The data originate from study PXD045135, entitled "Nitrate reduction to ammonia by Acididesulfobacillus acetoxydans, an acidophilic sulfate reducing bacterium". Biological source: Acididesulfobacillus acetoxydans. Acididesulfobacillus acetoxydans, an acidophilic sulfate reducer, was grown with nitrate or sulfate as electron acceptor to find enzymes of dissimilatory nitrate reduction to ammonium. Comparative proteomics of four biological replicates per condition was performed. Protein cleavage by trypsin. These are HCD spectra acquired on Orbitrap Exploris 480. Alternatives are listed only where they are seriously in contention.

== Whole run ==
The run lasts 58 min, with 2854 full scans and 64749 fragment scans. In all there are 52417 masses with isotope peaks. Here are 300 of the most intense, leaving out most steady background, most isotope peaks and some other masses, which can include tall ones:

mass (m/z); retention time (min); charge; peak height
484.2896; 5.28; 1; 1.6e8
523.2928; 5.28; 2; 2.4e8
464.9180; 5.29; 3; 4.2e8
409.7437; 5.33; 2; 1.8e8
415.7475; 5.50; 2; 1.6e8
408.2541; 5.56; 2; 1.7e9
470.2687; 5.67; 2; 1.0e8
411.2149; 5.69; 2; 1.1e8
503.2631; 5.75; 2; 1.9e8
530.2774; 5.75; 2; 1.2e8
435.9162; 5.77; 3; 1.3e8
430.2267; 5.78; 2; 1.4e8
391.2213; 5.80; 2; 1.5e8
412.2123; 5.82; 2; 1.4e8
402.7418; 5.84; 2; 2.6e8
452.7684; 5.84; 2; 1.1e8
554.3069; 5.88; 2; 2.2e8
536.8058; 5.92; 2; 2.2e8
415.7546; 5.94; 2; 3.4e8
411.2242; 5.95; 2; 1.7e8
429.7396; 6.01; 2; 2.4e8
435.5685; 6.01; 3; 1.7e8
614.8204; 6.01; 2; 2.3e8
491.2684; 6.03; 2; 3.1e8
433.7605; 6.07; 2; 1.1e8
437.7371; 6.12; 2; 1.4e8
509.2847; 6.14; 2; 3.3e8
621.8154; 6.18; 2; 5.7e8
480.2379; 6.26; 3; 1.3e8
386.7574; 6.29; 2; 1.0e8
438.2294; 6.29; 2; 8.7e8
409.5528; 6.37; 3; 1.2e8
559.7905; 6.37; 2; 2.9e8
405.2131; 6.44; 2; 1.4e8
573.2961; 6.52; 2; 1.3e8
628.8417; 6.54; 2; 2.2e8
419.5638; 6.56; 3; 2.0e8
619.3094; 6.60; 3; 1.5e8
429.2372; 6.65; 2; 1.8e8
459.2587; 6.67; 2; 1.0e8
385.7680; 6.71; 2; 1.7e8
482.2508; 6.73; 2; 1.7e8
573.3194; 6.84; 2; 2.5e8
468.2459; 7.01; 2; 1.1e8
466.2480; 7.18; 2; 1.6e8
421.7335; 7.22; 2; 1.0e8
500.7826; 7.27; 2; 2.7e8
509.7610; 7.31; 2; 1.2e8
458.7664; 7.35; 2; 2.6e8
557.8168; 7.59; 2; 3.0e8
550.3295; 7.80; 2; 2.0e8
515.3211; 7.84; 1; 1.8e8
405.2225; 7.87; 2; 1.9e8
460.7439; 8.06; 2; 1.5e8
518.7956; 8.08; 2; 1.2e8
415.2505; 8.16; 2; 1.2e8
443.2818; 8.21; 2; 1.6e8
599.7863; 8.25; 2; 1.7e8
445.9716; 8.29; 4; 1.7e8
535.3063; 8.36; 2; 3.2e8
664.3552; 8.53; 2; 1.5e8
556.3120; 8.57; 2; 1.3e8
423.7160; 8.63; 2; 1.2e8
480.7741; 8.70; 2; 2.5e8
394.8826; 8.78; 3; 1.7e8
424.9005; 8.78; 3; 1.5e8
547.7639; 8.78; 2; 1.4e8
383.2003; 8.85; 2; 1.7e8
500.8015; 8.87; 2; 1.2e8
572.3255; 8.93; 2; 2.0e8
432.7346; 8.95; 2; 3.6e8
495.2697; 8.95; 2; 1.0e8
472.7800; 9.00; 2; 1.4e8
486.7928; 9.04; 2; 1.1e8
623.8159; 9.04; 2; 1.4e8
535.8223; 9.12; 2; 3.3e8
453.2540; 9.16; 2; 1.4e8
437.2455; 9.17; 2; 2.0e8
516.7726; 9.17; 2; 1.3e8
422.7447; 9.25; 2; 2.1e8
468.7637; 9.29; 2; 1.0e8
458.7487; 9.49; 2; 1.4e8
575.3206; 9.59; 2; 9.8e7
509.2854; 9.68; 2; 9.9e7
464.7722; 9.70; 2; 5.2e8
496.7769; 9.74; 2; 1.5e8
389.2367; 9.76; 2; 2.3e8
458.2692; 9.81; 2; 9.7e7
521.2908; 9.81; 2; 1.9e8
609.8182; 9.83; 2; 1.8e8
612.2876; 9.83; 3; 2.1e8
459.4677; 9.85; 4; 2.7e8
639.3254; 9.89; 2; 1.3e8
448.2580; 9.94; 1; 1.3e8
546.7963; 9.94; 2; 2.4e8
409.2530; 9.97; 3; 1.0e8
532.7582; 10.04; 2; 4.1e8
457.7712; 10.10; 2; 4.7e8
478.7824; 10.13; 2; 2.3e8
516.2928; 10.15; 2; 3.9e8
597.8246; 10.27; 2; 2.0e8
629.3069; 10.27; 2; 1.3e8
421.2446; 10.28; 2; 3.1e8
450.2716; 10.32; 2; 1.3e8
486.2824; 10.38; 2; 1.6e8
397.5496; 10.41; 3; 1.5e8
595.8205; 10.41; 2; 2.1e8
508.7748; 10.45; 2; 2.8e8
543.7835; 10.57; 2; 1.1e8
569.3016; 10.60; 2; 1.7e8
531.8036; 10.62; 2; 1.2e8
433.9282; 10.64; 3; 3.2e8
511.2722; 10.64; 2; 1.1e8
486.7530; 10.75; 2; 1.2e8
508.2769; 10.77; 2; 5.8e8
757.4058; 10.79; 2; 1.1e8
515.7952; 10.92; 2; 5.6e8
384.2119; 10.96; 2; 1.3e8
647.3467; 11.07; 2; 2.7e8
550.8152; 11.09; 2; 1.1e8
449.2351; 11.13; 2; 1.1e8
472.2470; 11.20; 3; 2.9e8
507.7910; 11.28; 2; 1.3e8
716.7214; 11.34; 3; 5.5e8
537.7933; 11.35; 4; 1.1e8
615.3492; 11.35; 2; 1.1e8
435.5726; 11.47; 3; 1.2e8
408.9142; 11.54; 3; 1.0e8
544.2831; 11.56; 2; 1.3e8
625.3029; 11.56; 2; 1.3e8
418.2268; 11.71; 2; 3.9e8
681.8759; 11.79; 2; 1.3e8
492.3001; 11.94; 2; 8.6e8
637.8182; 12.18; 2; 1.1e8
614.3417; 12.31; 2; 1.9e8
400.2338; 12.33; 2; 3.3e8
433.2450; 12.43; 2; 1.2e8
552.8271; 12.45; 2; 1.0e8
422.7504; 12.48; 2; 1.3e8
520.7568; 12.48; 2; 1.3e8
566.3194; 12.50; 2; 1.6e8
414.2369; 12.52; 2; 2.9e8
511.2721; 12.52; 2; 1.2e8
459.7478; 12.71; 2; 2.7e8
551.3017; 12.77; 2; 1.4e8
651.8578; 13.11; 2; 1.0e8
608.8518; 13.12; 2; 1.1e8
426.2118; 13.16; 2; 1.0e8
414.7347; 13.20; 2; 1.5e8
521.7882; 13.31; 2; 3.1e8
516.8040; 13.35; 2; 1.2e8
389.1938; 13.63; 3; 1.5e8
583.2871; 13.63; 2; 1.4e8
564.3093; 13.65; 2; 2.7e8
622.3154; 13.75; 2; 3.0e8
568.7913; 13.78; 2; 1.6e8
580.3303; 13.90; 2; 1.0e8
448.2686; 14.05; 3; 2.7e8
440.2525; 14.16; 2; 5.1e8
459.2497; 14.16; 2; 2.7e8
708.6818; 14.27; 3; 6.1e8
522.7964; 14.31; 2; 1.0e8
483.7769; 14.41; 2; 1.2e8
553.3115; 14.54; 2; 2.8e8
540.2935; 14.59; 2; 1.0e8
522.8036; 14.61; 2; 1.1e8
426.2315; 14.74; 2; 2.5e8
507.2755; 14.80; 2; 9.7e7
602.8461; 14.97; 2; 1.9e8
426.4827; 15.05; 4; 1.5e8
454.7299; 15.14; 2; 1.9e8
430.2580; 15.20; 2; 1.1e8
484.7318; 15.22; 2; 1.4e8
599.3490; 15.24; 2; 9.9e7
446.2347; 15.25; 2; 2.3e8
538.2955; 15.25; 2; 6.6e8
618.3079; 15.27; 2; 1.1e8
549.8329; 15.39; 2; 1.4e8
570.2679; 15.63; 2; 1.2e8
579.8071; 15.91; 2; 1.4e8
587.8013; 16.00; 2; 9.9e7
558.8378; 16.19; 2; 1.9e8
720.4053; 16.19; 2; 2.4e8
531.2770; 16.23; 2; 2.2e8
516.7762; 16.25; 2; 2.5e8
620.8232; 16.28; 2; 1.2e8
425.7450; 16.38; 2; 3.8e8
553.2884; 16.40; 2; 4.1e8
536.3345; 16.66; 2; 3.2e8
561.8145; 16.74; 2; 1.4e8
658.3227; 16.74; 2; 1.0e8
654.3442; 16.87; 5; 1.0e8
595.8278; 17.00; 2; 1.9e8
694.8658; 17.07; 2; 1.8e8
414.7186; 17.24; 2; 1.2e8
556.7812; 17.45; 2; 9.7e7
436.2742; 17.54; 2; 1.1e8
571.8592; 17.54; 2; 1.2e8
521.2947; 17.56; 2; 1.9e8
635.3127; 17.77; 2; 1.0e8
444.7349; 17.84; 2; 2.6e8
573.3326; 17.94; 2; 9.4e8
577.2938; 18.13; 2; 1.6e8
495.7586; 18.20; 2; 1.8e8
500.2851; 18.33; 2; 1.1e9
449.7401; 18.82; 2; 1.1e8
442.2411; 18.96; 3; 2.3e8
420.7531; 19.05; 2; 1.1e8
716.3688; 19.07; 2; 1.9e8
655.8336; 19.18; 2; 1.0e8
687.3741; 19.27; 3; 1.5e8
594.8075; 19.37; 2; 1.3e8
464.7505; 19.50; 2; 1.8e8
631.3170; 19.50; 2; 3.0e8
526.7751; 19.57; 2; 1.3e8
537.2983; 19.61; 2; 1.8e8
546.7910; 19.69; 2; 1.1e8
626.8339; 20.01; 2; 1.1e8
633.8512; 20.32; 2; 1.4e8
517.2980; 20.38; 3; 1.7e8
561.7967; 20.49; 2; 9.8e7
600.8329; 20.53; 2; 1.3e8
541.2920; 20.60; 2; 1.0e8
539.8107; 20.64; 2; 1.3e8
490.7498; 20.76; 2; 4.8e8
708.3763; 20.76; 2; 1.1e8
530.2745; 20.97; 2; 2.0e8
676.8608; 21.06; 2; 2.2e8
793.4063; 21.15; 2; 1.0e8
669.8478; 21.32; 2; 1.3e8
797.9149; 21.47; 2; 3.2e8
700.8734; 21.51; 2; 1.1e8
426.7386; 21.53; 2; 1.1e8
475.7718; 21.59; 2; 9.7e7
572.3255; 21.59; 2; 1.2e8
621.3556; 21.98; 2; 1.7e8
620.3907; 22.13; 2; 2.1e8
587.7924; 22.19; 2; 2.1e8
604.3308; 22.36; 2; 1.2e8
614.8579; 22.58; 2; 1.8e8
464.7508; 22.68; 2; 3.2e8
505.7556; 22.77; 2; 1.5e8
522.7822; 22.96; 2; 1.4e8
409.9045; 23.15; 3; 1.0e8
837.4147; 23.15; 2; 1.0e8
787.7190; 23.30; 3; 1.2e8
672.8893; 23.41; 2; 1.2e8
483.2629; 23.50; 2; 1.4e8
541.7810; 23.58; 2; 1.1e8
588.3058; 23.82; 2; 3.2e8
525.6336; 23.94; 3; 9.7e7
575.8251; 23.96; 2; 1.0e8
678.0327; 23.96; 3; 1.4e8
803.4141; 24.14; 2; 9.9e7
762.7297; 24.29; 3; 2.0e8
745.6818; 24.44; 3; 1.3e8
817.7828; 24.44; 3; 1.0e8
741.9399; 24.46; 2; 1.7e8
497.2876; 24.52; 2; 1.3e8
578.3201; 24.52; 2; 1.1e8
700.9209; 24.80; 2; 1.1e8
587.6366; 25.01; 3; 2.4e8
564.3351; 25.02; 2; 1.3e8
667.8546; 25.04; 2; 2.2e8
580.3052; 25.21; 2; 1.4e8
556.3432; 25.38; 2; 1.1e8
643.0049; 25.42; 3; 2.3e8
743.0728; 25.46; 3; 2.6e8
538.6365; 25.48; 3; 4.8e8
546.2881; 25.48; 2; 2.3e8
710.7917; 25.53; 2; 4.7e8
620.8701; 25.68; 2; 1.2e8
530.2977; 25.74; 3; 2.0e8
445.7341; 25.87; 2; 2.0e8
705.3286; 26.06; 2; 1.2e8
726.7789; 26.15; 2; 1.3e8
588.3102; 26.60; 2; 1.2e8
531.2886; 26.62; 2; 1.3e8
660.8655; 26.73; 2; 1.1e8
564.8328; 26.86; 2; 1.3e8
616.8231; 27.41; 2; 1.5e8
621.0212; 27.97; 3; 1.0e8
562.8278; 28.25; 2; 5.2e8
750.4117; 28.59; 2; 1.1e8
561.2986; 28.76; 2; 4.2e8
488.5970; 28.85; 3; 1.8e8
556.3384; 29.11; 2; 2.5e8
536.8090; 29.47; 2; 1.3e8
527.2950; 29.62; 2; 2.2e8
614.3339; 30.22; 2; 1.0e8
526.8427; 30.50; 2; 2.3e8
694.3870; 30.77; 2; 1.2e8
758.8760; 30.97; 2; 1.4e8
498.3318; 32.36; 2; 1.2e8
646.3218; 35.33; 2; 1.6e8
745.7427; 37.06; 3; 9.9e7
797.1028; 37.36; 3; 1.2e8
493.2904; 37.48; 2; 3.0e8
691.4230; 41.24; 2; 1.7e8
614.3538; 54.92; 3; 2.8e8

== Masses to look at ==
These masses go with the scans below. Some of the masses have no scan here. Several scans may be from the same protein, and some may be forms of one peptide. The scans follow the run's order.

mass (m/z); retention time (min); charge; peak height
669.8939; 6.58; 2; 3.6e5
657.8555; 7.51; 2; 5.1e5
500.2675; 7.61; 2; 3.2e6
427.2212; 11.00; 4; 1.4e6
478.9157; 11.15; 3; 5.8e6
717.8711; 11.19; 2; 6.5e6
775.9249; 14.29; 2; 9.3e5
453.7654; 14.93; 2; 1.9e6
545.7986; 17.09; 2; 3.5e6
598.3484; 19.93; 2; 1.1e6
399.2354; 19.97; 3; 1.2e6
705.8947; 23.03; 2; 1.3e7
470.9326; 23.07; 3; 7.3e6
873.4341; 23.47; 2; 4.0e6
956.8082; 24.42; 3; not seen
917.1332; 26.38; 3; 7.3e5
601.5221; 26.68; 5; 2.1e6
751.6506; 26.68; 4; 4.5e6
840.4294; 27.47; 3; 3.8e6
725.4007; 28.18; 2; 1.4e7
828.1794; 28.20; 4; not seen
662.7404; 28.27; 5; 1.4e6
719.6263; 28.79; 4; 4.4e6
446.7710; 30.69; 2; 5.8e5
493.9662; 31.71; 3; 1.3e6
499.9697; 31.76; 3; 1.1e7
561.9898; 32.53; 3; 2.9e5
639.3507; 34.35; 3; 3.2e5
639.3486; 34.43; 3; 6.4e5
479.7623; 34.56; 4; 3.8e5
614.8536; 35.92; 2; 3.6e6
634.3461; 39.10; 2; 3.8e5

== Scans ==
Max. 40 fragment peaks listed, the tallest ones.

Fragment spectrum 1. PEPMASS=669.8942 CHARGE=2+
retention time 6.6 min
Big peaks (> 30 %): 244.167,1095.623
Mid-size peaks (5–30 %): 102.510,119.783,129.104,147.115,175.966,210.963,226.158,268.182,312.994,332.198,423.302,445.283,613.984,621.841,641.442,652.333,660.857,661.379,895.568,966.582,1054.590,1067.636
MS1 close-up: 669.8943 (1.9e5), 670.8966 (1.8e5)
Ion assignments: 147.115: y1 +K; 244.167: y2 +P; 1054.590: y10; 966.582: b9; 1095.623: b10 +E; 129.104: y1-H2O; 226.158: y2-H2O; 268.182: b2-NH3; 1067.636: a10; 661.379: parent-NH3++
Suggested sequence: KRPLVTEAAEPK (strong, 90%)
Protein: 4Fe-4S ferredoxin-type, iron-sulphur binding domain protein (DEACI_1475, A0A8S0WFA1)

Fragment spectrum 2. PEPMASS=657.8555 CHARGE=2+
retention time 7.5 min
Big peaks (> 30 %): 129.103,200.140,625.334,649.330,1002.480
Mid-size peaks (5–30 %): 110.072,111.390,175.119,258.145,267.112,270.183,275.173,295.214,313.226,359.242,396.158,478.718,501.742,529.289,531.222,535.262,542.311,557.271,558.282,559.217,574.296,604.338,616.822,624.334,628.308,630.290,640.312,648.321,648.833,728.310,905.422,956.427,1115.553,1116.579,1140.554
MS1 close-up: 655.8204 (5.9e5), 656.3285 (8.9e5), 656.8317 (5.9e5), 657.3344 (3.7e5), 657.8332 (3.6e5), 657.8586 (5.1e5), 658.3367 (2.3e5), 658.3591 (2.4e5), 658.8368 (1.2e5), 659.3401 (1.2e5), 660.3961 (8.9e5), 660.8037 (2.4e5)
Ion assignments: 275.173: y2 +QK; 604.338: y5 +ETV; 905.422: y8 +ADD; 1002.480: y9 +P; 501.742: y9++; 1115.553: y10 +L; 558.282: y10++; 200.140: b2 +AK; 313.226: b3 +L; 129.103: y1-H2O; 258.145: y2-NH3; 295.214: b3-H2O; 648.833: parent-H2O++; 649.330: parent-NH3++
Suggested sequence: AKLPADDETVQK (strong, 90%)
Protein: DNA-binding domain protein (DEACI_1993, A0A8S0Y3N9)

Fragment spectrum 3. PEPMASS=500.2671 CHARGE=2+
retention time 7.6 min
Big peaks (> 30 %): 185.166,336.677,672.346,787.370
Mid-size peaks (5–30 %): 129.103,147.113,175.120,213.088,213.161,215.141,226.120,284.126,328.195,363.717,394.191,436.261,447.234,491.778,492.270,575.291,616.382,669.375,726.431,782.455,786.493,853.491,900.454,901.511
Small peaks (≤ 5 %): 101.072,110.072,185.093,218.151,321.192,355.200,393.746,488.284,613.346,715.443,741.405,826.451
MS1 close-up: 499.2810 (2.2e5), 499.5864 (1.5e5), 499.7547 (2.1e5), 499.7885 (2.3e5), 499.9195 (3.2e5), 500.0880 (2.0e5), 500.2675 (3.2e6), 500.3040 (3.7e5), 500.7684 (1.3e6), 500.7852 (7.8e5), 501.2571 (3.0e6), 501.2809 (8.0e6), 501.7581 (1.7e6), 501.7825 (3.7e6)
Ion assignments: 175.120: y1 +R; 447.234: y4 +SAN; 575.291: y5 +Q; 672.346: y6 +P; 336.677: y6++; 787.370: y7 +D; 394.191: y7++; 900.454: y8 +L; 213.161: b2 +VL; 185.166: a2; 185.093: internal-DP-CO; 213.088: internal-DP; 226.120: internal-PQ; 101.072: immonium Q
Suggested sequence: VLDPQSANR (very strong, 99%)
Protein: DNA mismatch repair protein MutL (mutL, A0A8S0Y3C2)

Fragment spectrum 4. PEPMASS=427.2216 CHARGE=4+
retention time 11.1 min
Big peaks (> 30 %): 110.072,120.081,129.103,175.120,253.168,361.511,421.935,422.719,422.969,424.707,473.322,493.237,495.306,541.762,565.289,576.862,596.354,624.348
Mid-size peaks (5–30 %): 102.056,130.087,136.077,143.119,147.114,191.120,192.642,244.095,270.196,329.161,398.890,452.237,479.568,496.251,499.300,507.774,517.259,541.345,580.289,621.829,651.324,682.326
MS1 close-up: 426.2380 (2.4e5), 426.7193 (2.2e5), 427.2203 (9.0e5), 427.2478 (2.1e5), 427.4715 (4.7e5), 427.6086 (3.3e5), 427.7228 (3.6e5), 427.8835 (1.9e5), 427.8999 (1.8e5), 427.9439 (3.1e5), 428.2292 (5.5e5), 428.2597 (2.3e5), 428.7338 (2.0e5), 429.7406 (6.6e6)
Ion assignments: 175.120: y1 +R; 424.707: y6++; 493.237: y7++ +H; 329.161: y7+++; 541.762: y8++ +P; 361.511: y8+++; 479.568: y11+++ +PQE; 270.196: b2 +LR; 495.306: b4 +PQ; 624.348: b5 +E; 253.168: b2-NH3; 596.354: a5; 422.719: parent-H2O++++; 422.969: parent-NH3++++; 102.056: immonium E; 110.072: immonium H
Suggested sequence: LRPQEPHWSERDR (very strong, 99%)
Protein: 1-deoxy-D-xylulose-5-phosphate synthase (DEACI_0331, A0A8S0WKY8)

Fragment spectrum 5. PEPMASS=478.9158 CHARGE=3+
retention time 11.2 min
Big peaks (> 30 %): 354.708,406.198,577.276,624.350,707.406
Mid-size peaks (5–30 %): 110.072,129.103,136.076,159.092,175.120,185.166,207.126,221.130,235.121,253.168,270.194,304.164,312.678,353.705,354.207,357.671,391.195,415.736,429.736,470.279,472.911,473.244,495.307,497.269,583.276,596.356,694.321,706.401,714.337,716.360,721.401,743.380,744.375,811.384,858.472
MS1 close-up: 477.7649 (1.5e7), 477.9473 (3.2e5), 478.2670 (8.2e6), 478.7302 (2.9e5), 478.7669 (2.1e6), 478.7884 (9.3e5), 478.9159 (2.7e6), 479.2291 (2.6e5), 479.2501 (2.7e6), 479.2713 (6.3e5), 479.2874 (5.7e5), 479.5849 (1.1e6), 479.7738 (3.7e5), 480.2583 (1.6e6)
Against scan 4, this peptide measures about 271.13 Da lighter. Shared peaks include scan 4's b2, b4, b5 and y1. Shifted by that mass, divided by the ion's charge: that scan's y7++ to 357.671 (y5++ here), y8++ to 406.198 (y6++ here).
Ion assignments: 175.120: y1 +R; 304.164: y2 +E; 391.195: y3 +S; 577.276: y4 +W; 714.337: y5 +H; 357.671: y5++; 811.384: y6 +P; 406.198: y6++; 583.276: y9++ +PQE; 270.194: b2 +LR; 495.307: b4 +PQ; 624.350: b5 +E; 312.678: b5++; 721.401: b6 +P; 429.736: b7++ +H; 253.168: b2-NH3; 596.356: a5; 472.911: parent-H2O+++; 473.244: parent-NH3+++; 207.126: internal-PH-CO; 235.121: internal-PH; 110.072: immonium H; 159.092: immonium W
Suggested sequence: LRPQEPHWSER (very strong, 99%)
Protein: 1-deoxy-D-xylulose-5-phosphate synthase (DEACI_0331, A0A8S0WKY8)

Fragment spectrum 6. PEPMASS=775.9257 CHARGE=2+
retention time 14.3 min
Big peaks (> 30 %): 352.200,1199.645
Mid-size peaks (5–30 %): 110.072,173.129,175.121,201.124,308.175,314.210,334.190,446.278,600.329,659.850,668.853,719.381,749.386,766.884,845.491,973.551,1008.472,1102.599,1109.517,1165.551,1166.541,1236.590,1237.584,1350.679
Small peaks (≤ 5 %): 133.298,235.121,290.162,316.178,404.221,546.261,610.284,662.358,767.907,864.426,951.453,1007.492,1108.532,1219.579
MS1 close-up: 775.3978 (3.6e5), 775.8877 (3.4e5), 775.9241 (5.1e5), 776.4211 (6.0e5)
Ion assignments: 175.121: y1 +R; 845.491: y8; 973.551: y9 +Q; 1102.599: y10 +E; 1199.645: y11 +P; 600.329: y11++; 668.853: y12++ +H; 719.381: y13++ +T; 352.200: b3 +LTH; 659.850: y12-H2O++; 334.190: b3-H2O; 235.121: internal-HP; 110.072: immonium H
Suggested sequence: LTHPEQTVLQTAGR (very strong, 99%)
Protein: DNA mismatch repair protein MutL (mutL, A0A8S0Y3C2)
Likely also present: TVIAGTGSNSTDASIR, charge 2, m/z 775.40; its peaks: 201.124: b2; 314.210: b3; 446.278: y4; 749.386: y7; 1108.532: y11; 1165.551: y12; 1236.590: y13

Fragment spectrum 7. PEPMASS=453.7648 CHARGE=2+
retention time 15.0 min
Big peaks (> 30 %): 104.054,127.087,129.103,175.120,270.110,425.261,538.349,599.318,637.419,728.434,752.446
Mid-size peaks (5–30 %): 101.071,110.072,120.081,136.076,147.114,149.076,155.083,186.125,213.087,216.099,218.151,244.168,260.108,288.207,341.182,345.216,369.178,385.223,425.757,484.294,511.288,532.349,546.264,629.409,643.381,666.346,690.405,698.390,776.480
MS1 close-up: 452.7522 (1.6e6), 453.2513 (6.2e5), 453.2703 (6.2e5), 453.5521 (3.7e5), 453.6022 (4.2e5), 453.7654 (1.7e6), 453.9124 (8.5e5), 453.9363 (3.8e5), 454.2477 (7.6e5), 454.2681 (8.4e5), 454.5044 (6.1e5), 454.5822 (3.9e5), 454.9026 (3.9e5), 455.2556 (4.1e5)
Ion assignments: 175.120: y1 +R; 288.207: y2 +L; 425.261: y3 +H; 538.349: y4 +I; 637.419: y5 +V; 752.446: y6 +D; 155.083: b2 +GP; 270.110: b3 +D; 369.178: b4 +V; 127.087: a2; 341.182: a4; 213.087: internal-PD; 110.072: immonium H
Suggested sequence: GPDVIHLR (very strong, 99%)
Protein: 7,8-dihydroneopterin aldolase (DEACI_0550, A0A8S0XAI9)

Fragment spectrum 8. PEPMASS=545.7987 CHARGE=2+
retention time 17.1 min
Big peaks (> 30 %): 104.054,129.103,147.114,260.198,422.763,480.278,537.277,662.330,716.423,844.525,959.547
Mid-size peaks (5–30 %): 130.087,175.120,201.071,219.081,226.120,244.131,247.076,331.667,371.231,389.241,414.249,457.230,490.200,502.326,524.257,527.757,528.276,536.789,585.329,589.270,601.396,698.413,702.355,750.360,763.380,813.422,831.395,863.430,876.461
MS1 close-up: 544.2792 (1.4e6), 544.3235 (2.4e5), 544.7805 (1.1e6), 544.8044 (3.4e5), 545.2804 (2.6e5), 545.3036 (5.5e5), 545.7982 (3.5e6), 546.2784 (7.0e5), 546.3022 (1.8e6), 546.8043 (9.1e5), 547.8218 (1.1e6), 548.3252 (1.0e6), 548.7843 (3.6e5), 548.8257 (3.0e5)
Ion assignments: 147.114: y1 +K; 260.198: y2 +L; 389.241: y3 +E; 502.326: y4 +L; 601.396: y5 +V; 716.423: y6 +D; 844.525: y7 +K; 422.763: y7++; 959.547: y8 +D; 480.278: y8++; 247.076: b2 +MD; 490.200: b4 +KD; 589.270: b5 +V; 702.355: b6 +L; 831.395: b7 +E; 129.103: y1-H2O; 130.087: y1-NH3; 371.231: y3-H2O; 698.413: y6-H2O; 414.249: y7-NH3++; 219.081: a2; 536.789: parent-H2O++; 244.131: internal-DK; 457.230: internal-DVLE; 104.054: immonium M
Suggested sequence: MDKDVLELK (very strong, 99%)
Protein: 1-deoxy-D-xylulose-5-phosphate synthase (DEACI_0331, A0A8S0WKY8)

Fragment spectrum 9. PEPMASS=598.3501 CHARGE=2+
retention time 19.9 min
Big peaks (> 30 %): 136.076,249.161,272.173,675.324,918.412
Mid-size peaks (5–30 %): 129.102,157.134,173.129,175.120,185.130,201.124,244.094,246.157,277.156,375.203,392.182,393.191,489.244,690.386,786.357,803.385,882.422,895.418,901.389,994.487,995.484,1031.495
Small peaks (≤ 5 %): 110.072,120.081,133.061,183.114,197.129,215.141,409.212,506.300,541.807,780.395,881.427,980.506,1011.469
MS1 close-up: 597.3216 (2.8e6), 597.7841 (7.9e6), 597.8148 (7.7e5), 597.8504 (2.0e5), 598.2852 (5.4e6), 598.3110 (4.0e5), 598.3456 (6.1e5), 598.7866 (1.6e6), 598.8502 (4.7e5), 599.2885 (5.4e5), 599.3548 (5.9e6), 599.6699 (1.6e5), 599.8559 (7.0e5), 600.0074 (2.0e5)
Ion assignments: 690.386: y6; 541.807: y10++; 185.130: b2 +IA; 506.300: b5 +LAH; 129.102: y1-H2O; 277.156: y2-NH3; 157.134: a2; 110.072: immonium H; 120.081: immonium F
Suggested sequence: IALAHPEVAFK (strong, 90%)
Protein: DNA mismatch repair protein MutL (mutL, A0A8S0Y3C2)
Likely also present: YLDQWNEAR, charge 2, m/z 597.78; its peaks: 175.120: y1; 246.157: y2; 392.182: b3; 489.244: y4; 675.324: y5; 803.385: y6; 918.412: y7; 1031.495: y8

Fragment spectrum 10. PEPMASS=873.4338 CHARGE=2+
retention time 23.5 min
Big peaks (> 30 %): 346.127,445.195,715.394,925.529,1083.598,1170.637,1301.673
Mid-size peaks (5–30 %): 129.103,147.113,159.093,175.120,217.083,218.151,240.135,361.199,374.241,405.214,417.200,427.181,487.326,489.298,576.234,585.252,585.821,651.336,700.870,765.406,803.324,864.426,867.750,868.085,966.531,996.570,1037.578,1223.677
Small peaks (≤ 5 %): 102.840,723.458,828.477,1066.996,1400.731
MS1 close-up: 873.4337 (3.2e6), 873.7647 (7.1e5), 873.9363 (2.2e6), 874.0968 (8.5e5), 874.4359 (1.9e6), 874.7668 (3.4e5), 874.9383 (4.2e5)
Ion assignments: 175.120: y1 +R; 361.199: y2 +W; 489.298: y3 +K; 715.394: y5 +PE; 828.477: y6 +L; 925.529: y7 +P; 996.570: y8 +A; 1083.598: y9 +S; 1170.637: y10 +S; 585.821: y10++; 1301.673: y11 +M; 651.336: y11++; 1400.731: y12 +V; 700.870: y12++; 765.406: y13++ +E; 217.083: b2 +TD; 346.127: b3 +E; 445.195: b4 +V; 576.234: b5 +M; 427.181: b4-H2O; 803.324: b8-H2O; 417.200: a4; 864.426: parent-H2O++; 159.093: immonium W
Suggested sequence: TDEVMSSAPLPEKWR (very strong, 99%)
Protein: 1-deoxy-D-xylulose-5-phosphate synthase (DEACI_0331, A0A8S0WKY8)
Likely also present: EKFSEKNESGMQWADQHVIGVAK, charge 3, m/z 873.43; its peaks: 147.113: y1; 218.151: y2; 374.241: y4; 405.214: b3; 487.326: y5; 723.458: y7; 1037.578: y10

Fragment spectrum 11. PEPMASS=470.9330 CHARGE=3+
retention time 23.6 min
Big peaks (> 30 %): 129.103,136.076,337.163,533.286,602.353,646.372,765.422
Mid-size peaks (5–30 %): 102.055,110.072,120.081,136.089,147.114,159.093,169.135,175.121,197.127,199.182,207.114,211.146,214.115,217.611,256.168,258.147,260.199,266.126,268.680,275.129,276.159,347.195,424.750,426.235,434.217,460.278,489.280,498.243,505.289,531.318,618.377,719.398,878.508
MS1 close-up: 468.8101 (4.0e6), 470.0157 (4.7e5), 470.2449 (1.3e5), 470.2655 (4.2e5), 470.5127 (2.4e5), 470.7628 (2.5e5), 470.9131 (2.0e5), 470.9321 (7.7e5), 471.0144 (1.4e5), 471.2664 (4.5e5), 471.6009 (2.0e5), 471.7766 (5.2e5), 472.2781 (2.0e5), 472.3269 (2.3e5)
Ion assignments: 147.114: y1 +K; 276.159: y2 +E; 347.195: y3 +A; 460.278: y4 +L; 531.318: y5 +A; 602.353: y6 +A; 765.422: y7 +Y; 878.508: y8 +L; 266.126: b3 +GHA; 337.163: b4 +A; 434.217: b5 +P; 217.611: b5++; 533.286: b6 +V; 646.372: b7 +L; 129.103: y1-H2O; 258.147: y2-H2O; 505.289: a6; 618.377: a7; 256.168: internal-AAL; 102.055: immonium E; 110.072: immonium H; 136.076: immonium Y
Suggested sequence: GHAAPVLYAALAEK (very strong, 99%)
Protein: 1-deoxy-D-xylulose-5-phosphate synthase (DEACI_0331, A0A8S0WKY8)

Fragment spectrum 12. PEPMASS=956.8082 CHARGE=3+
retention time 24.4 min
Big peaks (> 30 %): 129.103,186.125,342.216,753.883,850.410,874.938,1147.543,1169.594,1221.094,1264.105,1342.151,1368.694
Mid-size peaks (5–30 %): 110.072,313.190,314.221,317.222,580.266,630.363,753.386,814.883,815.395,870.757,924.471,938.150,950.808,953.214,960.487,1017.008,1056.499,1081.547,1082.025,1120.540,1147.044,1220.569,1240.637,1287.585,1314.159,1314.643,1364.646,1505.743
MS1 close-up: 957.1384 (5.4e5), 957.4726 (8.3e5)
Ion assignments: 317.222: y3 +GLK; 630.363: y6 +GQQ; 1169.594: y11; 1240.637: y12 +A; 1368.694: y14 +GA; 1505.743: y15 +H; 753.386: y15++; 874.938: y17++ +GW; 924.471: y18++ +V; 1017.008: y20++ +NA; 1081.547: y21++ +E; 1147.044: y22++ +M; 1220.569: y23++ +F; 1264.105: y24++ +S; 1342.151: y26++ +GV; 186.125: b2 +GK; 342.216: b4 +GV; 1120.540: b11; 814.883: b16++; 850.410: b17++ +A; 129.103: y1-H2O; 314.221: a4; 950.808: parent-H2O+++; 110.072: immonium H; 753.883: y15++ isotope; 1147.543: y22++ isotope
Suggested sequence: GKGVSFMENAVGWHGAAPNAEQGQQGLK (strong, 90%)
Protein: 1-deoxy-D-xylulose-5-phosphate synthase (DEACI_0331, A0A8S0WKY8)

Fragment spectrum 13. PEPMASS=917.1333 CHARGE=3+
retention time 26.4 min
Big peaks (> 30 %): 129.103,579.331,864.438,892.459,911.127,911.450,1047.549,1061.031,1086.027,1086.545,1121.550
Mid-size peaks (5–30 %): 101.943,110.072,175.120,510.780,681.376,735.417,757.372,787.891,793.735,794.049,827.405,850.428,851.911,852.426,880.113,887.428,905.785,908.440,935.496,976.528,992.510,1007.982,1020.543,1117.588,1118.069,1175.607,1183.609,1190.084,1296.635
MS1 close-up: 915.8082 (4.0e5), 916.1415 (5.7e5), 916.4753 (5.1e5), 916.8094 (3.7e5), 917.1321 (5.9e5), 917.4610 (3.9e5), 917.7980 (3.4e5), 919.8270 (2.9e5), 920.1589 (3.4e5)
Ion assignments: 175.120: y1 +R; 976.528: y8; 1047.549: y9 +A; 1175.607: y10 +Q; 757.372: y14++; 1007.982: y19++; 1086.027: y21++ +GV; 1121.550: y22++ +A; 1190.084: y23++ +H; 827.405: y24+++ +T; 579.331: b6; 735.417: b8 +GV; 787.891: b17++; 851.911: b18++ +Q; 887.428: b19++ +A; 911.127: parent-H2O+++; 911.450: parent-NH3+++; 110.072: immonium H
Suggested sequence: IGVTHAGVTVGEDGGSHQAIEDISLMR (strong, 90%)
Protein: 1-deoxy-D-xylulose-5-phosphate synthase (DEACI_0480, A0A8S0X1R0)

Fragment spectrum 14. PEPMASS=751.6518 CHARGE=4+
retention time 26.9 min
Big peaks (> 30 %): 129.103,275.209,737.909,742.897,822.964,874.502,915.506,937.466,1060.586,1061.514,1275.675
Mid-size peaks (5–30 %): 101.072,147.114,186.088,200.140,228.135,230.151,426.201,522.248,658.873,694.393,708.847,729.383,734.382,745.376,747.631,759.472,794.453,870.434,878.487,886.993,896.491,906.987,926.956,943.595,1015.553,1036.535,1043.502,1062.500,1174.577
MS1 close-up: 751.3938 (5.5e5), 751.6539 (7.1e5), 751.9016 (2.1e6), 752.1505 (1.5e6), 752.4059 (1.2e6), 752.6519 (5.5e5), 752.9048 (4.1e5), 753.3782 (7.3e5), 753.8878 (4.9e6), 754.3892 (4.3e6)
Ion assignments: 147.114: y1 +K; 275.209: y2 +K; 759.472: y7; 943.595: y9 +AL; 658.873: y13++; 694.393: y14++ +A; 737.909: y15++ +S; 794.453: y16++ +L; 822.964: y17++ +G; 886.993: y18++ +Q; 915.506: y19++ +G; 1015.553: y21++ +SL; 230.151: b2 +KT; 1174.577: b12; 708.847: b15++ +GQG; 129.103: y1-H2O; 878.487: y18-NH3++; 906.987: y19-NH3++; 1043.502: b11-H2O; 522.248: b11-H2O++; 186.088: internal-GQ; 101.072: immonium Q
Suggested sequence: KTPGVDMSTGSLGQGLSAANGMALAGKLDKK (strong, 90%)
Protein: 1-deoxy-D-xylulose-5-phosphate synthase (DEACI_0331, A0A8S0WKY8)

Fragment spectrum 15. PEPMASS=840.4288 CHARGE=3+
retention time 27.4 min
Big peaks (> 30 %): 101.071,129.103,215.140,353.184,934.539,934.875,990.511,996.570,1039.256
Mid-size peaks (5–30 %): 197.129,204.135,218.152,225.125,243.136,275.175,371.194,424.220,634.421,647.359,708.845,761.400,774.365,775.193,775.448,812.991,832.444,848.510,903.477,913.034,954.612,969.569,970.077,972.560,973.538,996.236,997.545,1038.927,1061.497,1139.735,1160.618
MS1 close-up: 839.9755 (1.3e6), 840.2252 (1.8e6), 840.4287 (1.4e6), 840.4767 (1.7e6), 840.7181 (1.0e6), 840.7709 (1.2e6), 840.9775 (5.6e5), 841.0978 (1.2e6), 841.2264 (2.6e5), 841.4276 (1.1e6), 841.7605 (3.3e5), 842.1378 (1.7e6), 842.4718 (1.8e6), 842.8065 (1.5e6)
Ion assignments: 204.135: y2 +GK; 275.175: y3 +A; 647.359: y7; 761.400: y8 +N; 832.444: y9 +A; 903.477: y10 +A; 990.511: y11 +S; 1160.618: y13 +GL; 1061.497: b11; 708.845: b15++; 129.103: y1-H2O; 101.071: immonium Q
Suggested sequence: KTPGVDMSTGSLGQGLSAANGMALAGK (strong, 90%)
Protein: 1-deoxy-D-xylulose-5-phosphate synthase (DEACI_0331, A0A8S0WKY8)

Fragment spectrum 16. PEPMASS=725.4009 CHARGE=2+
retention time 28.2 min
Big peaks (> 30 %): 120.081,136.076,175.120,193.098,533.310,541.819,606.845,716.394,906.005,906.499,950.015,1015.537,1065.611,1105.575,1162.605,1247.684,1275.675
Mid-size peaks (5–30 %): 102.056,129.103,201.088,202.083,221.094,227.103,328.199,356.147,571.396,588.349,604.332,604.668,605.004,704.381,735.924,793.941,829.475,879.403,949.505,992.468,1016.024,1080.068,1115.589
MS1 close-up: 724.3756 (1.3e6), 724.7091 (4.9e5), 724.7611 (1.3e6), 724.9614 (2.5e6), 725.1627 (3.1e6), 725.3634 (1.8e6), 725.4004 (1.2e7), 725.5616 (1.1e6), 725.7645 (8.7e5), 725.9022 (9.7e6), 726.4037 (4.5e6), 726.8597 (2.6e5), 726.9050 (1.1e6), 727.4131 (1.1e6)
Ion assignments: 175.120: y1 +R; 571.396: y5; 829.475: y7 +EE; 541.819: y9++ +PR; 221.094: b2 +GY; 879.403: b7; 1105.575: b9 +LL; 1162.605: b10 +G; 1275.675: b11 +L; 328.199: y3-NH3; 1065.611: y9-NH3; 533.310: y9-NH3++; 606.845: y10-NH3++; 193.098: a2; 1247.684: a11; 716.394: parent-H2O++; 102.056: immonium E; 120.081: immonium F; 136.076: immonium Y
Suggested sequence: GYFPREELLGLR (very strong, 99%)
Protein: 1-deoxy-D-xylulose-5-phosphate synthase (DEACI_0331, A0A8S0WKY8)

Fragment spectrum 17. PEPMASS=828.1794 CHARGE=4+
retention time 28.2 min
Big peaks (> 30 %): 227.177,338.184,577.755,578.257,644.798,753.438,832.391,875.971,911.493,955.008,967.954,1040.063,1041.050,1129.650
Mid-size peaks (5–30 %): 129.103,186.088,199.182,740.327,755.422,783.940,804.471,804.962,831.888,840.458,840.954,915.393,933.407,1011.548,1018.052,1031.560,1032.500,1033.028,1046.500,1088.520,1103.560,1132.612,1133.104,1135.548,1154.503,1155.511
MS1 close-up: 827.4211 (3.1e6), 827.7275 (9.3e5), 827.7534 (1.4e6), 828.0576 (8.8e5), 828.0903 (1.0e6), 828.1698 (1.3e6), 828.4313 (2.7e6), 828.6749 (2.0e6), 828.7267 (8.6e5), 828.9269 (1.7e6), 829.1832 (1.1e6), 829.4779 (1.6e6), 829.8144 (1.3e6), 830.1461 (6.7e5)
Ion assignments: 338.184: y2 +YR; 840.458: y15++; 875.971: y16++ +A; 911.493: y17++ +A; 955.008: y18++ +S; 1011.548: y19++ +L; 1040.063: y20++ +G; 1132.612: y22++ +GQ; 933.407: b10; 1046.500: b11 +L; 1031.560: y20-NH3++; 915.393: b10-H2O; 840.954: y15++ isotope; 1133.104: y22++ isotope
Suggested sequence: TPGVDMSTGSLGQGLSAANGMALAGKLDKKDYR (strong, 90%)
Protein: 1-deoxy-D-xylulose-5-phosphate synthase (DEACI_0331, A0A8S0WKY8)

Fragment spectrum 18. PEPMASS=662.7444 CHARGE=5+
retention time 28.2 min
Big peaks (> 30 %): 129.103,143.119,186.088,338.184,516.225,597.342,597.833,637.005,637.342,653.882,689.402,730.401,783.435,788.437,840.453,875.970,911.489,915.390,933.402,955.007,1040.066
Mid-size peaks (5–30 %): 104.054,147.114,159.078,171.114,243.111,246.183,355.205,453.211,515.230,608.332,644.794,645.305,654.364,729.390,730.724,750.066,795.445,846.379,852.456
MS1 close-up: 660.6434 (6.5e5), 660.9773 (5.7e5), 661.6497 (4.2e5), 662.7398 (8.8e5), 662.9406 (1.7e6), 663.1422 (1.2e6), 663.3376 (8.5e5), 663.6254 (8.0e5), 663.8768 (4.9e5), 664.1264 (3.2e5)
Same neutral mass as scan 17, in a different charge state and at about the same time. Recurring here: scan 17's b10, y2, y15++, y16++, y17++, y18++ and y20++.
Ion assignments: 338.184: y2 +YR; 453.211: y3 +D; 355.205: y5++ +KK; 597.342: y10++; 653.882: y11++ +L; 689.402: y12++ +A; 783.435: y14++ +GM; 840.453: y15++ +N; 875.970: y16++ +A; 911.489: y17++ +A; 955.007: y18++ +S; 637.005: y18+++; 1040.066: y20++ +GL; 846.379: b9; 933.402: b10 +S; 915.390: b10-H2O; 171.114: a2; 159.078: internal-TG; 186.088: internal-GQ; 243.111: internal-GQG; 104.054: immonium M; 637.342: y18+++ isotope
Suggested sequence: TPGVDMSTGSLGQGLSAANGMALAGKLDKKDYR (strong, 90%)
Protein: 1-deoxy-D-xylulose-5-phosphate synthase (DEACI_0331, A0A8S0WKY8)

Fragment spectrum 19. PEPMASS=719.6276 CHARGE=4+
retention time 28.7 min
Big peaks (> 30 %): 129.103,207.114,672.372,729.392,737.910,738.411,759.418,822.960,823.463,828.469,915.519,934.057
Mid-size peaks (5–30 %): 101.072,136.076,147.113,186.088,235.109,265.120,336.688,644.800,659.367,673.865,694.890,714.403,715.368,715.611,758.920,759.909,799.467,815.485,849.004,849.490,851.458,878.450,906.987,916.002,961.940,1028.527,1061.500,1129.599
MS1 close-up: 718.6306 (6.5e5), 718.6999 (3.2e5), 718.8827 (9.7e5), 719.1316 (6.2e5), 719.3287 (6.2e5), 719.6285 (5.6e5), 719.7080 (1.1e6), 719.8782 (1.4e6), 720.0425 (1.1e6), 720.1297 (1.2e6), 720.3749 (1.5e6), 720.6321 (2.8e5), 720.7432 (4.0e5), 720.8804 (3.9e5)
Ion assignments: 147.113: y1 +K; 737.910: y15++; 822.960: y17++ +GL; 129.103: y1-H2O; 729.392: y15-NH3++; 906.987: y19-NH3++; 1129.599: y24-NH3++; 715.368: parent-NH3++++; 101.072: immonium Q; 738.411: y15++ isotope; 823.463: y17++ isotope
Suggested sequence: TPGVDMSTGSLGQGLSAANGMALAGKLDKK (weak, 40%) / KTPGVDMSTGSLGQGLSAANGMALAGKLDK (very weak, 20%) / anything else (weak, 40%)
Different peptides fit this precursor.
Protein: 1-deoxy-D-xylulose-5-phosphate synthase (DEACI_0331, A0A8S0WKY8), if the peptide is right

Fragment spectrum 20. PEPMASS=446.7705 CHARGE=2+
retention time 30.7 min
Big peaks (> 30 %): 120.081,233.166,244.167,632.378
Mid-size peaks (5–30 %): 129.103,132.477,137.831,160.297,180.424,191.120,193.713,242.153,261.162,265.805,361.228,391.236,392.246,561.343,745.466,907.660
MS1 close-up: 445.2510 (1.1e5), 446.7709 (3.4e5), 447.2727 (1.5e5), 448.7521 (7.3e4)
Ion assignments: 244.167: y2 +PK; 391.236: y3 +F; 561.343: y5 +GL; 632.378: y6 +A; 745.466: y7 +L; 261.162: b2 +FL; 129.103: y1-H2O; 233.166: a2; 242.153: internal-LAG; 120.081: immonium F
Suggested sequence: FLAGLFPK (very strong, 99%)
Protein: Sporulation integral membrane protein YtvI (DEACI_1767, A0A8S0W4P4)

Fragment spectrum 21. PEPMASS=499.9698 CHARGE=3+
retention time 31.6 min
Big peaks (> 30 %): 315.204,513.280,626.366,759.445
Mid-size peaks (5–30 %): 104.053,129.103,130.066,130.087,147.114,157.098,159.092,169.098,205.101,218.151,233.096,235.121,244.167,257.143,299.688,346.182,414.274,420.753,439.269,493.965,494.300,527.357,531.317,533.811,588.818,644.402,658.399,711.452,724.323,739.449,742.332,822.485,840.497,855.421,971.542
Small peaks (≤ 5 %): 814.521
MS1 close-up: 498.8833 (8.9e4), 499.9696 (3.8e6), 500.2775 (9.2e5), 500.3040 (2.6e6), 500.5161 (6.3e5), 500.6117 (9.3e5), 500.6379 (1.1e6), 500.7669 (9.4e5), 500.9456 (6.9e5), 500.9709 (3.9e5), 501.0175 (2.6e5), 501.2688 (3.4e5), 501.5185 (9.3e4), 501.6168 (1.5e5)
Ion assignments: 147.114: y1 +K; 218.151: y2 +A; 315.204: y3 +P; 414.274: y4 +V; 527.357: y5 +L; 658.399: y6 +M; 759.445: y7 +T; 513.280: b4; 257.143: b4++; 626.366: b5 +I; 739.449: b6 +L; 840.497: b7 +T; 420.753: b7++; 971.542: b8 +M; 129.103: y1-H2O; 130.087: y1-NH3; 822.485: b7-H2O; 533.811: b9-H2O++; 711.452: a6; 493.965: parent-H2O+++; 169.098: internal-PA; 205.101: internal-TM-CO; 233.096: internal-TM; 346.182: internal-LTM; 104.053: immonium M; 494.300: parent-H2O+++ isotope
Suggested sequence: LRQDILTMLVPAK (very strong, 99%)
Protein: 1-deoxy-D-xylulose-5-phosphate synthase (DEACI_0331, A0A8S0WKY8)
Likely also present: HPYTWGLLSSLPK, charge 3, m/z 500.28; its peaks: 235.121: b2; 244.167: y2; 531.317: y5; 644.402: y6; 742.332: b6; 855.421: b7

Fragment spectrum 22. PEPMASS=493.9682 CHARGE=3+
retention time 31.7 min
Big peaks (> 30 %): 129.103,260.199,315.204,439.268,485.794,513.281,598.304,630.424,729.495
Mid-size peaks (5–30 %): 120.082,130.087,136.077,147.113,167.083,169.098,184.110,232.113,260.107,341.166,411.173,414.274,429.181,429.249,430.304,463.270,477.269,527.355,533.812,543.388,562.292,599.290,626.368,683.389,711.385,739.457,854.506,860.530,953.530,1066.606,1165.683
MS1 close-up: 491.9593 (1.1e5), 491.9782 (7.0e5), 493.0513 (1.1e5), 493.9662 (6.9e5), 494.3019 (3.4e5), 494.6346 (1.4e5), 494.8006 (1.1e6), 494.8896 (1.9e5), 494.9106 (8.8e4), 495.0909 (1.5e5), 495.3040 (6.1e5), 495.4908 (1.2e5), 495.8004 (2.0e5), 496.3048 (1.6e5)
Relative to scan 21, the neutral mass is about 18.00 Da lighter. Recurring here: that scan's b4, b5, b6, y1, y3, y4 and y5. Moved by the same mass: that scan's b8 to 953.530.
Ion assignments: 147.113: y1 +K; 315.204: y3 +PA; 414.274: y4 +V; 527.355: y5 +L; 513.281: b4; 626.368: b5 +I; 739.457: b6 +L; 953.530: b8 +T[Dehydrated]M; 477.269: b8++; 1066.606: b9 +L; 533.812: b9++; 1165.683: b10 +V; 129.103: y1-H2O; 130.087: y1-NH3
Suggested sequence: LRQDILT[Dehydrated]MLVPAK (moderate, 80%) / anything else (very weak, 20%)
Protein: 1-deoxy-D-xylulose-5-phosphate synthase (DEACI_0331, A0A8S0WKY8), if the peptide is right

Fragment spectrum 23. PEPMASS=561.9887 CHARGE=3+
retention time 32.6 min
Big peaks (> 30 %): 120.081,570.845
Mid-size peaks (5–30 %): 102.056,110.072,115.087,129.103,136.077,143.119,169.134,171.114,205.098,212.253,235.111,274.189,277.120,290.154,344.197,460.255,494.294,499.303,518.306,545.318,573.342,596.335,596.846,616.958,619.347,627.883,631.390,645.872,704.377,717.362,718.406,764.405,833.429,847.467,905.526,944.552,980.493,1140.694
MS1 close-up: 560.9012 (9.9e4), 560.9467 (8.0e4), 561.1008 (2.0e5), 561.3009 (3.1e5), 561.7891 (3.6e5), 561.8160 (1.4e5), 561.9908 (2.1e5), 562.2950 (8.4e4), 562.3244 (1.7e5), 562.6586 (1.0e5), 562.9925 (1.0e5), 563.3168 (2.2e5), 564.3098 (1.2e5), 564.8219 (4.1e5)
Ion assignments: 518.306: y4; 631.390: y5 +I; 944.552: y8 +AEL; 1140.694: y10 +PV; 570.845: y10++; 205.098: b2 +FG; 102.056: immonium E; 120.081: immonium F
Suggested sequence: FGPELPVAELISQKR (strong, 90%)
Protein: NAD dependent epimerase/dehydratase family (DEACI_0036, A0A8S0X782)

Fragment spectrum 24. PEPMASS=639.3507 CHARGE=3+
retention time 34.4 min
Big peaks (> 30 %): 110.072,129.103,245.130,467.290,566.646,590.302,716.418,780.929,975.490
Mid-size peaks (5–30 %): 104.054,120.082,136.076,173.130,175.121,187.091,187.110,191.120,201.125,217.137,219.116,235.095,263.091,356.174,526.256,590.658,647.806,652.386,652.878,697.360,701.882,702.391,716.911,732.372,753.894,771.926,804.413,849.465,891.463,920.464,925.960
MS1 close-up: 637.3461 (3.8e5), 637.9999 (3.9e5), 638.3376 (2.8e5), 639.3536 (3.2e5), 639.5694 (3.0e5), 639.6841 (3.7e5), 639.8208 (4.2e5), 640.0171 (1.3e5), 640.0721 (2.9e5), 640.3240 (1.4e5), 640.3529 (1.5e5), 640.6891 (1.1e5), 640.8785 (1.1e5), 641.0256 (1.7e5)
Ion assignments: 175.121: y1 +R; 467.290: y8++; 652.386: y12++; 716.418: y13++ +Q; 780.929: y14++ +E; 849.465: y15++ +H; 566.646: y15+++; 219.116: b2 +FA; 356.174: b3 +H; 771.926: y14-H2O++; 191.120: a2; 110.072: immonium H; 120.082: immonium F
Suggested sequence: FAHEQALADFLTAAVRR (strong, 90%)
Protein: DNA mismatch repair protein MutL (mutL, A0A8S0Y3C2)

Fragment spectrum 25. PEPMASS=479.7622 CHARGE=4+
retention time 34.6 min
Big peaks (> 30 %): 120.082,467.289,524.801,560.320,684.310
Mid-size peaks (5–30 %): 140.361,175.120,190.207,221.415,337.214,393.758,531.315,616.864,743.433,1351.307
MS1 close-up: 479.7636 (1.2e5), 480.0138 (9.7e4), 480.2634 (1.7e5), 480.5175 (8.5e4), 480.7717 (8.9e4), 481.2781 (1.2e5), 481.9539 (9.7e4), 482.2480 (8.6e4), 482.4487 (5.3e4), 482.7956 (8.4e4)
Ion assignments: 175.120: y1 +R; 337.214: y6++; 393.758: y7++ +L; 467.289: y8++ +F; 524.801: y9++ +D; 560.320: y10++ +A; 616.864: y11++ +L; 684.310: b6; 120.082: immonium F
Suggested sequence: FAHEQALADFLTAAVRR (strong, 90%)
Protein: DNA mismatch repair protein MutL (mutL, A0A8S0Y3C2)

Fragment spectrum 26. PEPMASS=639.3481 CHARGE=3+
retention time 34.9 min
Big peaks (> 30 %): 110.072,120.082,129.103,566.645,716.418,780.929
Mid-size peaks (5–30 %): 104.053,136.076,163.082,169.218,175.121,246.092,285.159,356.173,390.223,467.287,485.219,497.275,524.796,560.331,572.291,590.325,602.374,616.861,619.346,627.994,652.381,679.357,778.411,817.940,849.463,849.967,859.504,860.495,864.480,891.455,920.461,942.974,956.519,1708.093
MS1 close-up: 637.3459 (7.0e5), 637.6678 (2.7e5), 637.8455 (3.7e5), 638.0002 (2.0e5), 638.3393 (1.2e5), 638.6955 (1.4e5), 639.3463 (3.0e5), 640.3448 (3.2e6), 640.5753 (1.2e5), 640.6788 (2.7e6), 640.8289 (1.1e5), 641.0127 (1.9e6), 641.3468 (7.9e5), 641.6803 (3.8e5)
Same neutral mass as scan 25, in a different charge state and at about the same time. Recurring here: scan 25's y1, y8++, y9++ and y11++.
Ion assignments: 175.121: y1 +R; 467.287: y8++; 524.796: y9++ +D; 616.861: y11++ +LA; 652.381: y12++ +A; 716.418: y13++ +Q; 780.929: y14++ +E; 849.463: y15++ +H; 566.645: y15+++; 590.325: y16+++ +A; 356.173: b3 +FAH; 485.219: b4 +E; 110.072: immonium H; 120.082: immonium F; 849.967: y15++ isotope
Suggested sequence: FAHEQALADFLTAAVRR (very strong, 99%)
Protein: DNA mismatch repair protein MutL (mutL, A0A8S0Y3C2)

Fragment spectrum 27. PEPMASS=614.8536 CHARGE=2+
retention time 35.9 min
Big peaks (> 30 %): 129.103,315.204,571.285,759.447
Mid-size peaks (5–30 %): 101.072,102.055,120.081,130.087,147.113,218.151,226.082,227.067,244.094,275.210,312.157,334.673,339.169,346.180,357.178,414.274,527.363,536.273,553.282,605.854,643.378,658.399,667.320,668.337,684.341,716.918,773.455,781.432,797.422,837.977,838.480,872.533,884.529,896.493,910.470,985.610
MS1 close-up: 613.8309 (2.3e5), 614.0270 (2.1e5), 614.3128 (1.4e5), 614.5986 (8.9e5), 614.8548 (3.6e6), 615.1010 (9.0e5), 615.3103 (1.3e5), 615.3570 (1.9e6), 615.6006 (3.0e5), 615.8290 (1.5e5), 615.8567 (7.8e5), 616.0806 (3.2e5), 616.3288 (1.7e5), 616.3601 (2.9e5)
Compared with scan 21, the neutral mass is about 269.19 Da lighter. The peaks in common include that scan's y1, y2, y3, y4, y5, y6 and y7. Moved by the same mass: scan 21's b5 to 357.178 (b3 here).
Ion assignments: 147.113: y1 +K; 218.151: y2 +A; 315.204: y3 +P; 414.274: y4 +V; 527.363: y5 +L; 658.399: y6 +M; 759.447: y7 +T; 872.533: y8 +L; 985.610: y9 +I; 244.094: b2 +QD; 357.178: b3 +I; 129.103: y1-H2O; 130.087: y1-NH3; 226.082: b2-H2O; 227.067: b2-NH3; 339.169: b3-H2O; 684.341: b6-H2O; 797.422: b7-H2O; 896.493: b8-H2O; 101.072: a1; 605.854: parent-H2O++; 346.180: internal-LTM
Suggested sequence: QDILTMLVPAK (very strong, 99%)
Protein: 1-deoxy-D-xylulose-5-phosphate synthase (DEACI_0331, A0A8S0WKY8)

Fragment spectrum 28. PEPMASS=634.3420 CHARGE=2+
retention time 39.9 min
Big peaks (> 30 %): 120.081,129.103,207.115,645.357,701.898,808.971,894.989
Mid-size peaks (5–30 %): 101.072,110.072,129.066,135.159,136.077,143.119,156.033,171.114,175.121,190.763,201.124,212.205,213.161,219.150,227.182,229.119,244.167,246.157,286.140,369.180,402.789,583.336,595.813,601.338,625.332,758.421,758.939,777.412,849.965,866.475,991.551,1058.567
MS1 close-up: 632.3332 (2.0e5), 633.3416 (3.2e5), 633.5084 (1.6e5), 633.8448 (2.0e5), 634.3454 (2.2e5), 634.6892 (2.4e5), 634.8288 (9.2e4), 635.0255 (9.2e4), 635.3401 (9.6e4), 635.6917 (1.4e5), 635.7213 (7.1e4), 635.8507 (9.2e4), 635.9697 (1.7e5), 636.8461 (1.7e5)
Ion assignments: none made
Suggested sequence: no reliable match

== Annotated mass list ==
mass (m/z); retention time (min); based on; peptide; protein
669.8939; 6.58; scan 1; KRPLVTEAAEPK; 4Fe-4S ferredoxin-type, iron-sulphur binding domain protein (A0A8S0WFA1)
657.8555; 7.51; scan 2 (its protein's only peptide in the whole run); AKLPADDETVQK; DNA-binding domain protein (A0A8S0Y3N9) (rests on one peptide)
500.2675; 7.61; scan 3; VLDPQSANR; mutL
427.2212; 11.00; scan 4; LRPQEPHWSERDR; 1-deoxy-D-xylulose-5-phosphate synthase (A0A8S0WKY8)
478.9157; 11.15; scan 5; LRPQEPHWSER; 1-deoxy-D-xylulose-5-phosphate synthase (A0A8S0WKY8)
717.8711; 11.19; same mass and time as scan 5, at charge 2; LRPQEPHWSER; 1-deoxy-D-xylulose-5-phosphate synthase (A0A8S0WKY8)
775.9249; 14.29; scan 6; LTHPEQTVLQTAGR; mutL
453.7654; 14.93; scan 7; GPDVIHLR; 7,8-dihydroneopterin aldolase (A0A8S0XAI9)
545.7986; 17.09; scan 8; MDKDVLELK; 1-deoxy-D-xylulose-5-phosphate synthase (A0A8S0WKY8)
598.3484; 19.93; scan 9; IALAHPEVAFK; mutL
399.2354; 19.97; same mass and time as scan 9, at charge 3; IALAHPEVAFK; mutL
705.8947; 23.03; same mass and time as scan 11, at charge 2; GHAAPVLYAALAEK; 1-deoxy-D-xylulose-5-phosphate synthase (A0A8S0WKY8)
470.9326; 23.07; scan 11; GHAAPVLYAALAEK; 1-deoxy-D-xylulose-5-phosphate synthase (A0A8S0WKY8)
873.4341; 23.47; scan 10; TDEVMSSAPLPEKWR; 1-deoxy-D-xylulose-5-phosphate synthase (A0A8S0WKY8)
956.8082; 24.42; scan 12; GKGVSFMENAVGWHGAAPNAEQGQQGLK; 1-deoxy-D-xylulose-5-phosphate synthase (A0A8S0WKY8)
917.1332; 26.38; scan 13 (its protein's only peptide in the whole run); IGVTHAGVTVGEDGGSHQAIEDISLMR; 1-deoxy-D-xylulose-5-phosphate synthase (A0A8S0X1R0) (rests on one peptide)
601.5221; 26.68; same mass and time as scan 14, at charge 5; KTPGVDMSTGSLGQGLSAANGMALAGKLDKK; 1-deoxy-D-xylulose-5-phosphate synthase (A0A8S0WKY8)
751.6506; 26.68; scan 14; KTPGVDMSTGSLGQGLSAANGMALAGKLDKK; 1-deoxy-D-xylulose-5-phosphate synthase (A0A8S0WKY8)
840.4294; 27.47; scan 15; KTPGVDMSTGSLGQGLSAANGMALAGK; 1-deoxy-D-xylulose-5-phosphate synthase (A0A8S0WKY8)
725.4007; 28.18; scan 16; GYFPREELLGLR; 1-deoxy-D-xylulose-5-phosphate synthase (A0A8S0WKY8)
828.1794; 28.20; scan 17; TPGVDMSTGSLGQGLSAANGMALAGKLDKKDYR; 1-deoxy-D-xylulose-5-phosphate synthase (A0A8S0WKY8)
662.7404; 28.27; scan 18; TPGVDMSTGSLGQGLSAANGMALAGKLDKKDYR; 1-deoxy-D-xylulose-5-phosphate synthase (A0A8S0WKY8)
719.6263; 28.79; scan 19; TPGVDMSTGSLGQGLSAANGMALAGKLDKK (only a guess); 1-deoxy-D-xylulose-5-phosphate synthase (A0A8S0WKY8), if the peptide is right
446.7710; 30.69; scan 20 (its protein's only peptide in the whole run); FLAGLFPK; Sporulation integral membrane protein YtvI (A0A8S0W4P4) (rests on one peptide)
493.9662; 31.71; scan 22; LRQDILT[Dehydrated]MLVPAK (uncertain); 1-deoxy-D-xylulose-5-phosphate synthase (A0A8S0WKY8), if the peptide is right
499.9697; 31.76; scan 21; LRQDILTMLVPAK; 1-deoxy-D-xylulose-5-phosphate synthase (A0A8S0WKY8)
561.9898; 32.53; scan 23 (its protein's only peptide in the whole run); FGPELPVAELISQKR; NAD dependent epimerase/dehydratase family (A0A8S0X782) (rests on one peptide)
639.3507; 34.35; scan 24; FAHEQALADFLTAAVRR; mutL
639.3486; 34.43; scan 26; FAHEQALADFLTAAVRR; mutL
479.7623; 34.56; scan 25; FAHEQALADFLTAAVRR; mutL
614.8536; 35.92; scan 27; QDILTMLVPAK; 1-deoxy-D-xylulose-5-phosphate synthase (A0A8S0WKY8)
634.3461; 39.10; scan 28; no label; -

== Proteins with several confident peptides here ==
- Scans 3, 6, 9, 24, 25 and 26: 4 peptides of DNA mismatch repair protein MutL (mutL, A0A8S0Y3C2). These scans cover residues 7-15, 179-203 and 309-325 of its 642 residues.
- Scans 4, 5, 8, 10, 11, 12, 14, 15, 16, 17, 18, 21 and 27: 12 peptides of 1-deoxy-D-xylulose-5-phosphate synthase (DEACI_0331, A0A8S0WKY8). These scans cover residues 1-9, 15-27, 51-63, 69-94, 108-141, 186-200 and 241-268 of its 278 residues. Scans 19 and 22 may belong here too.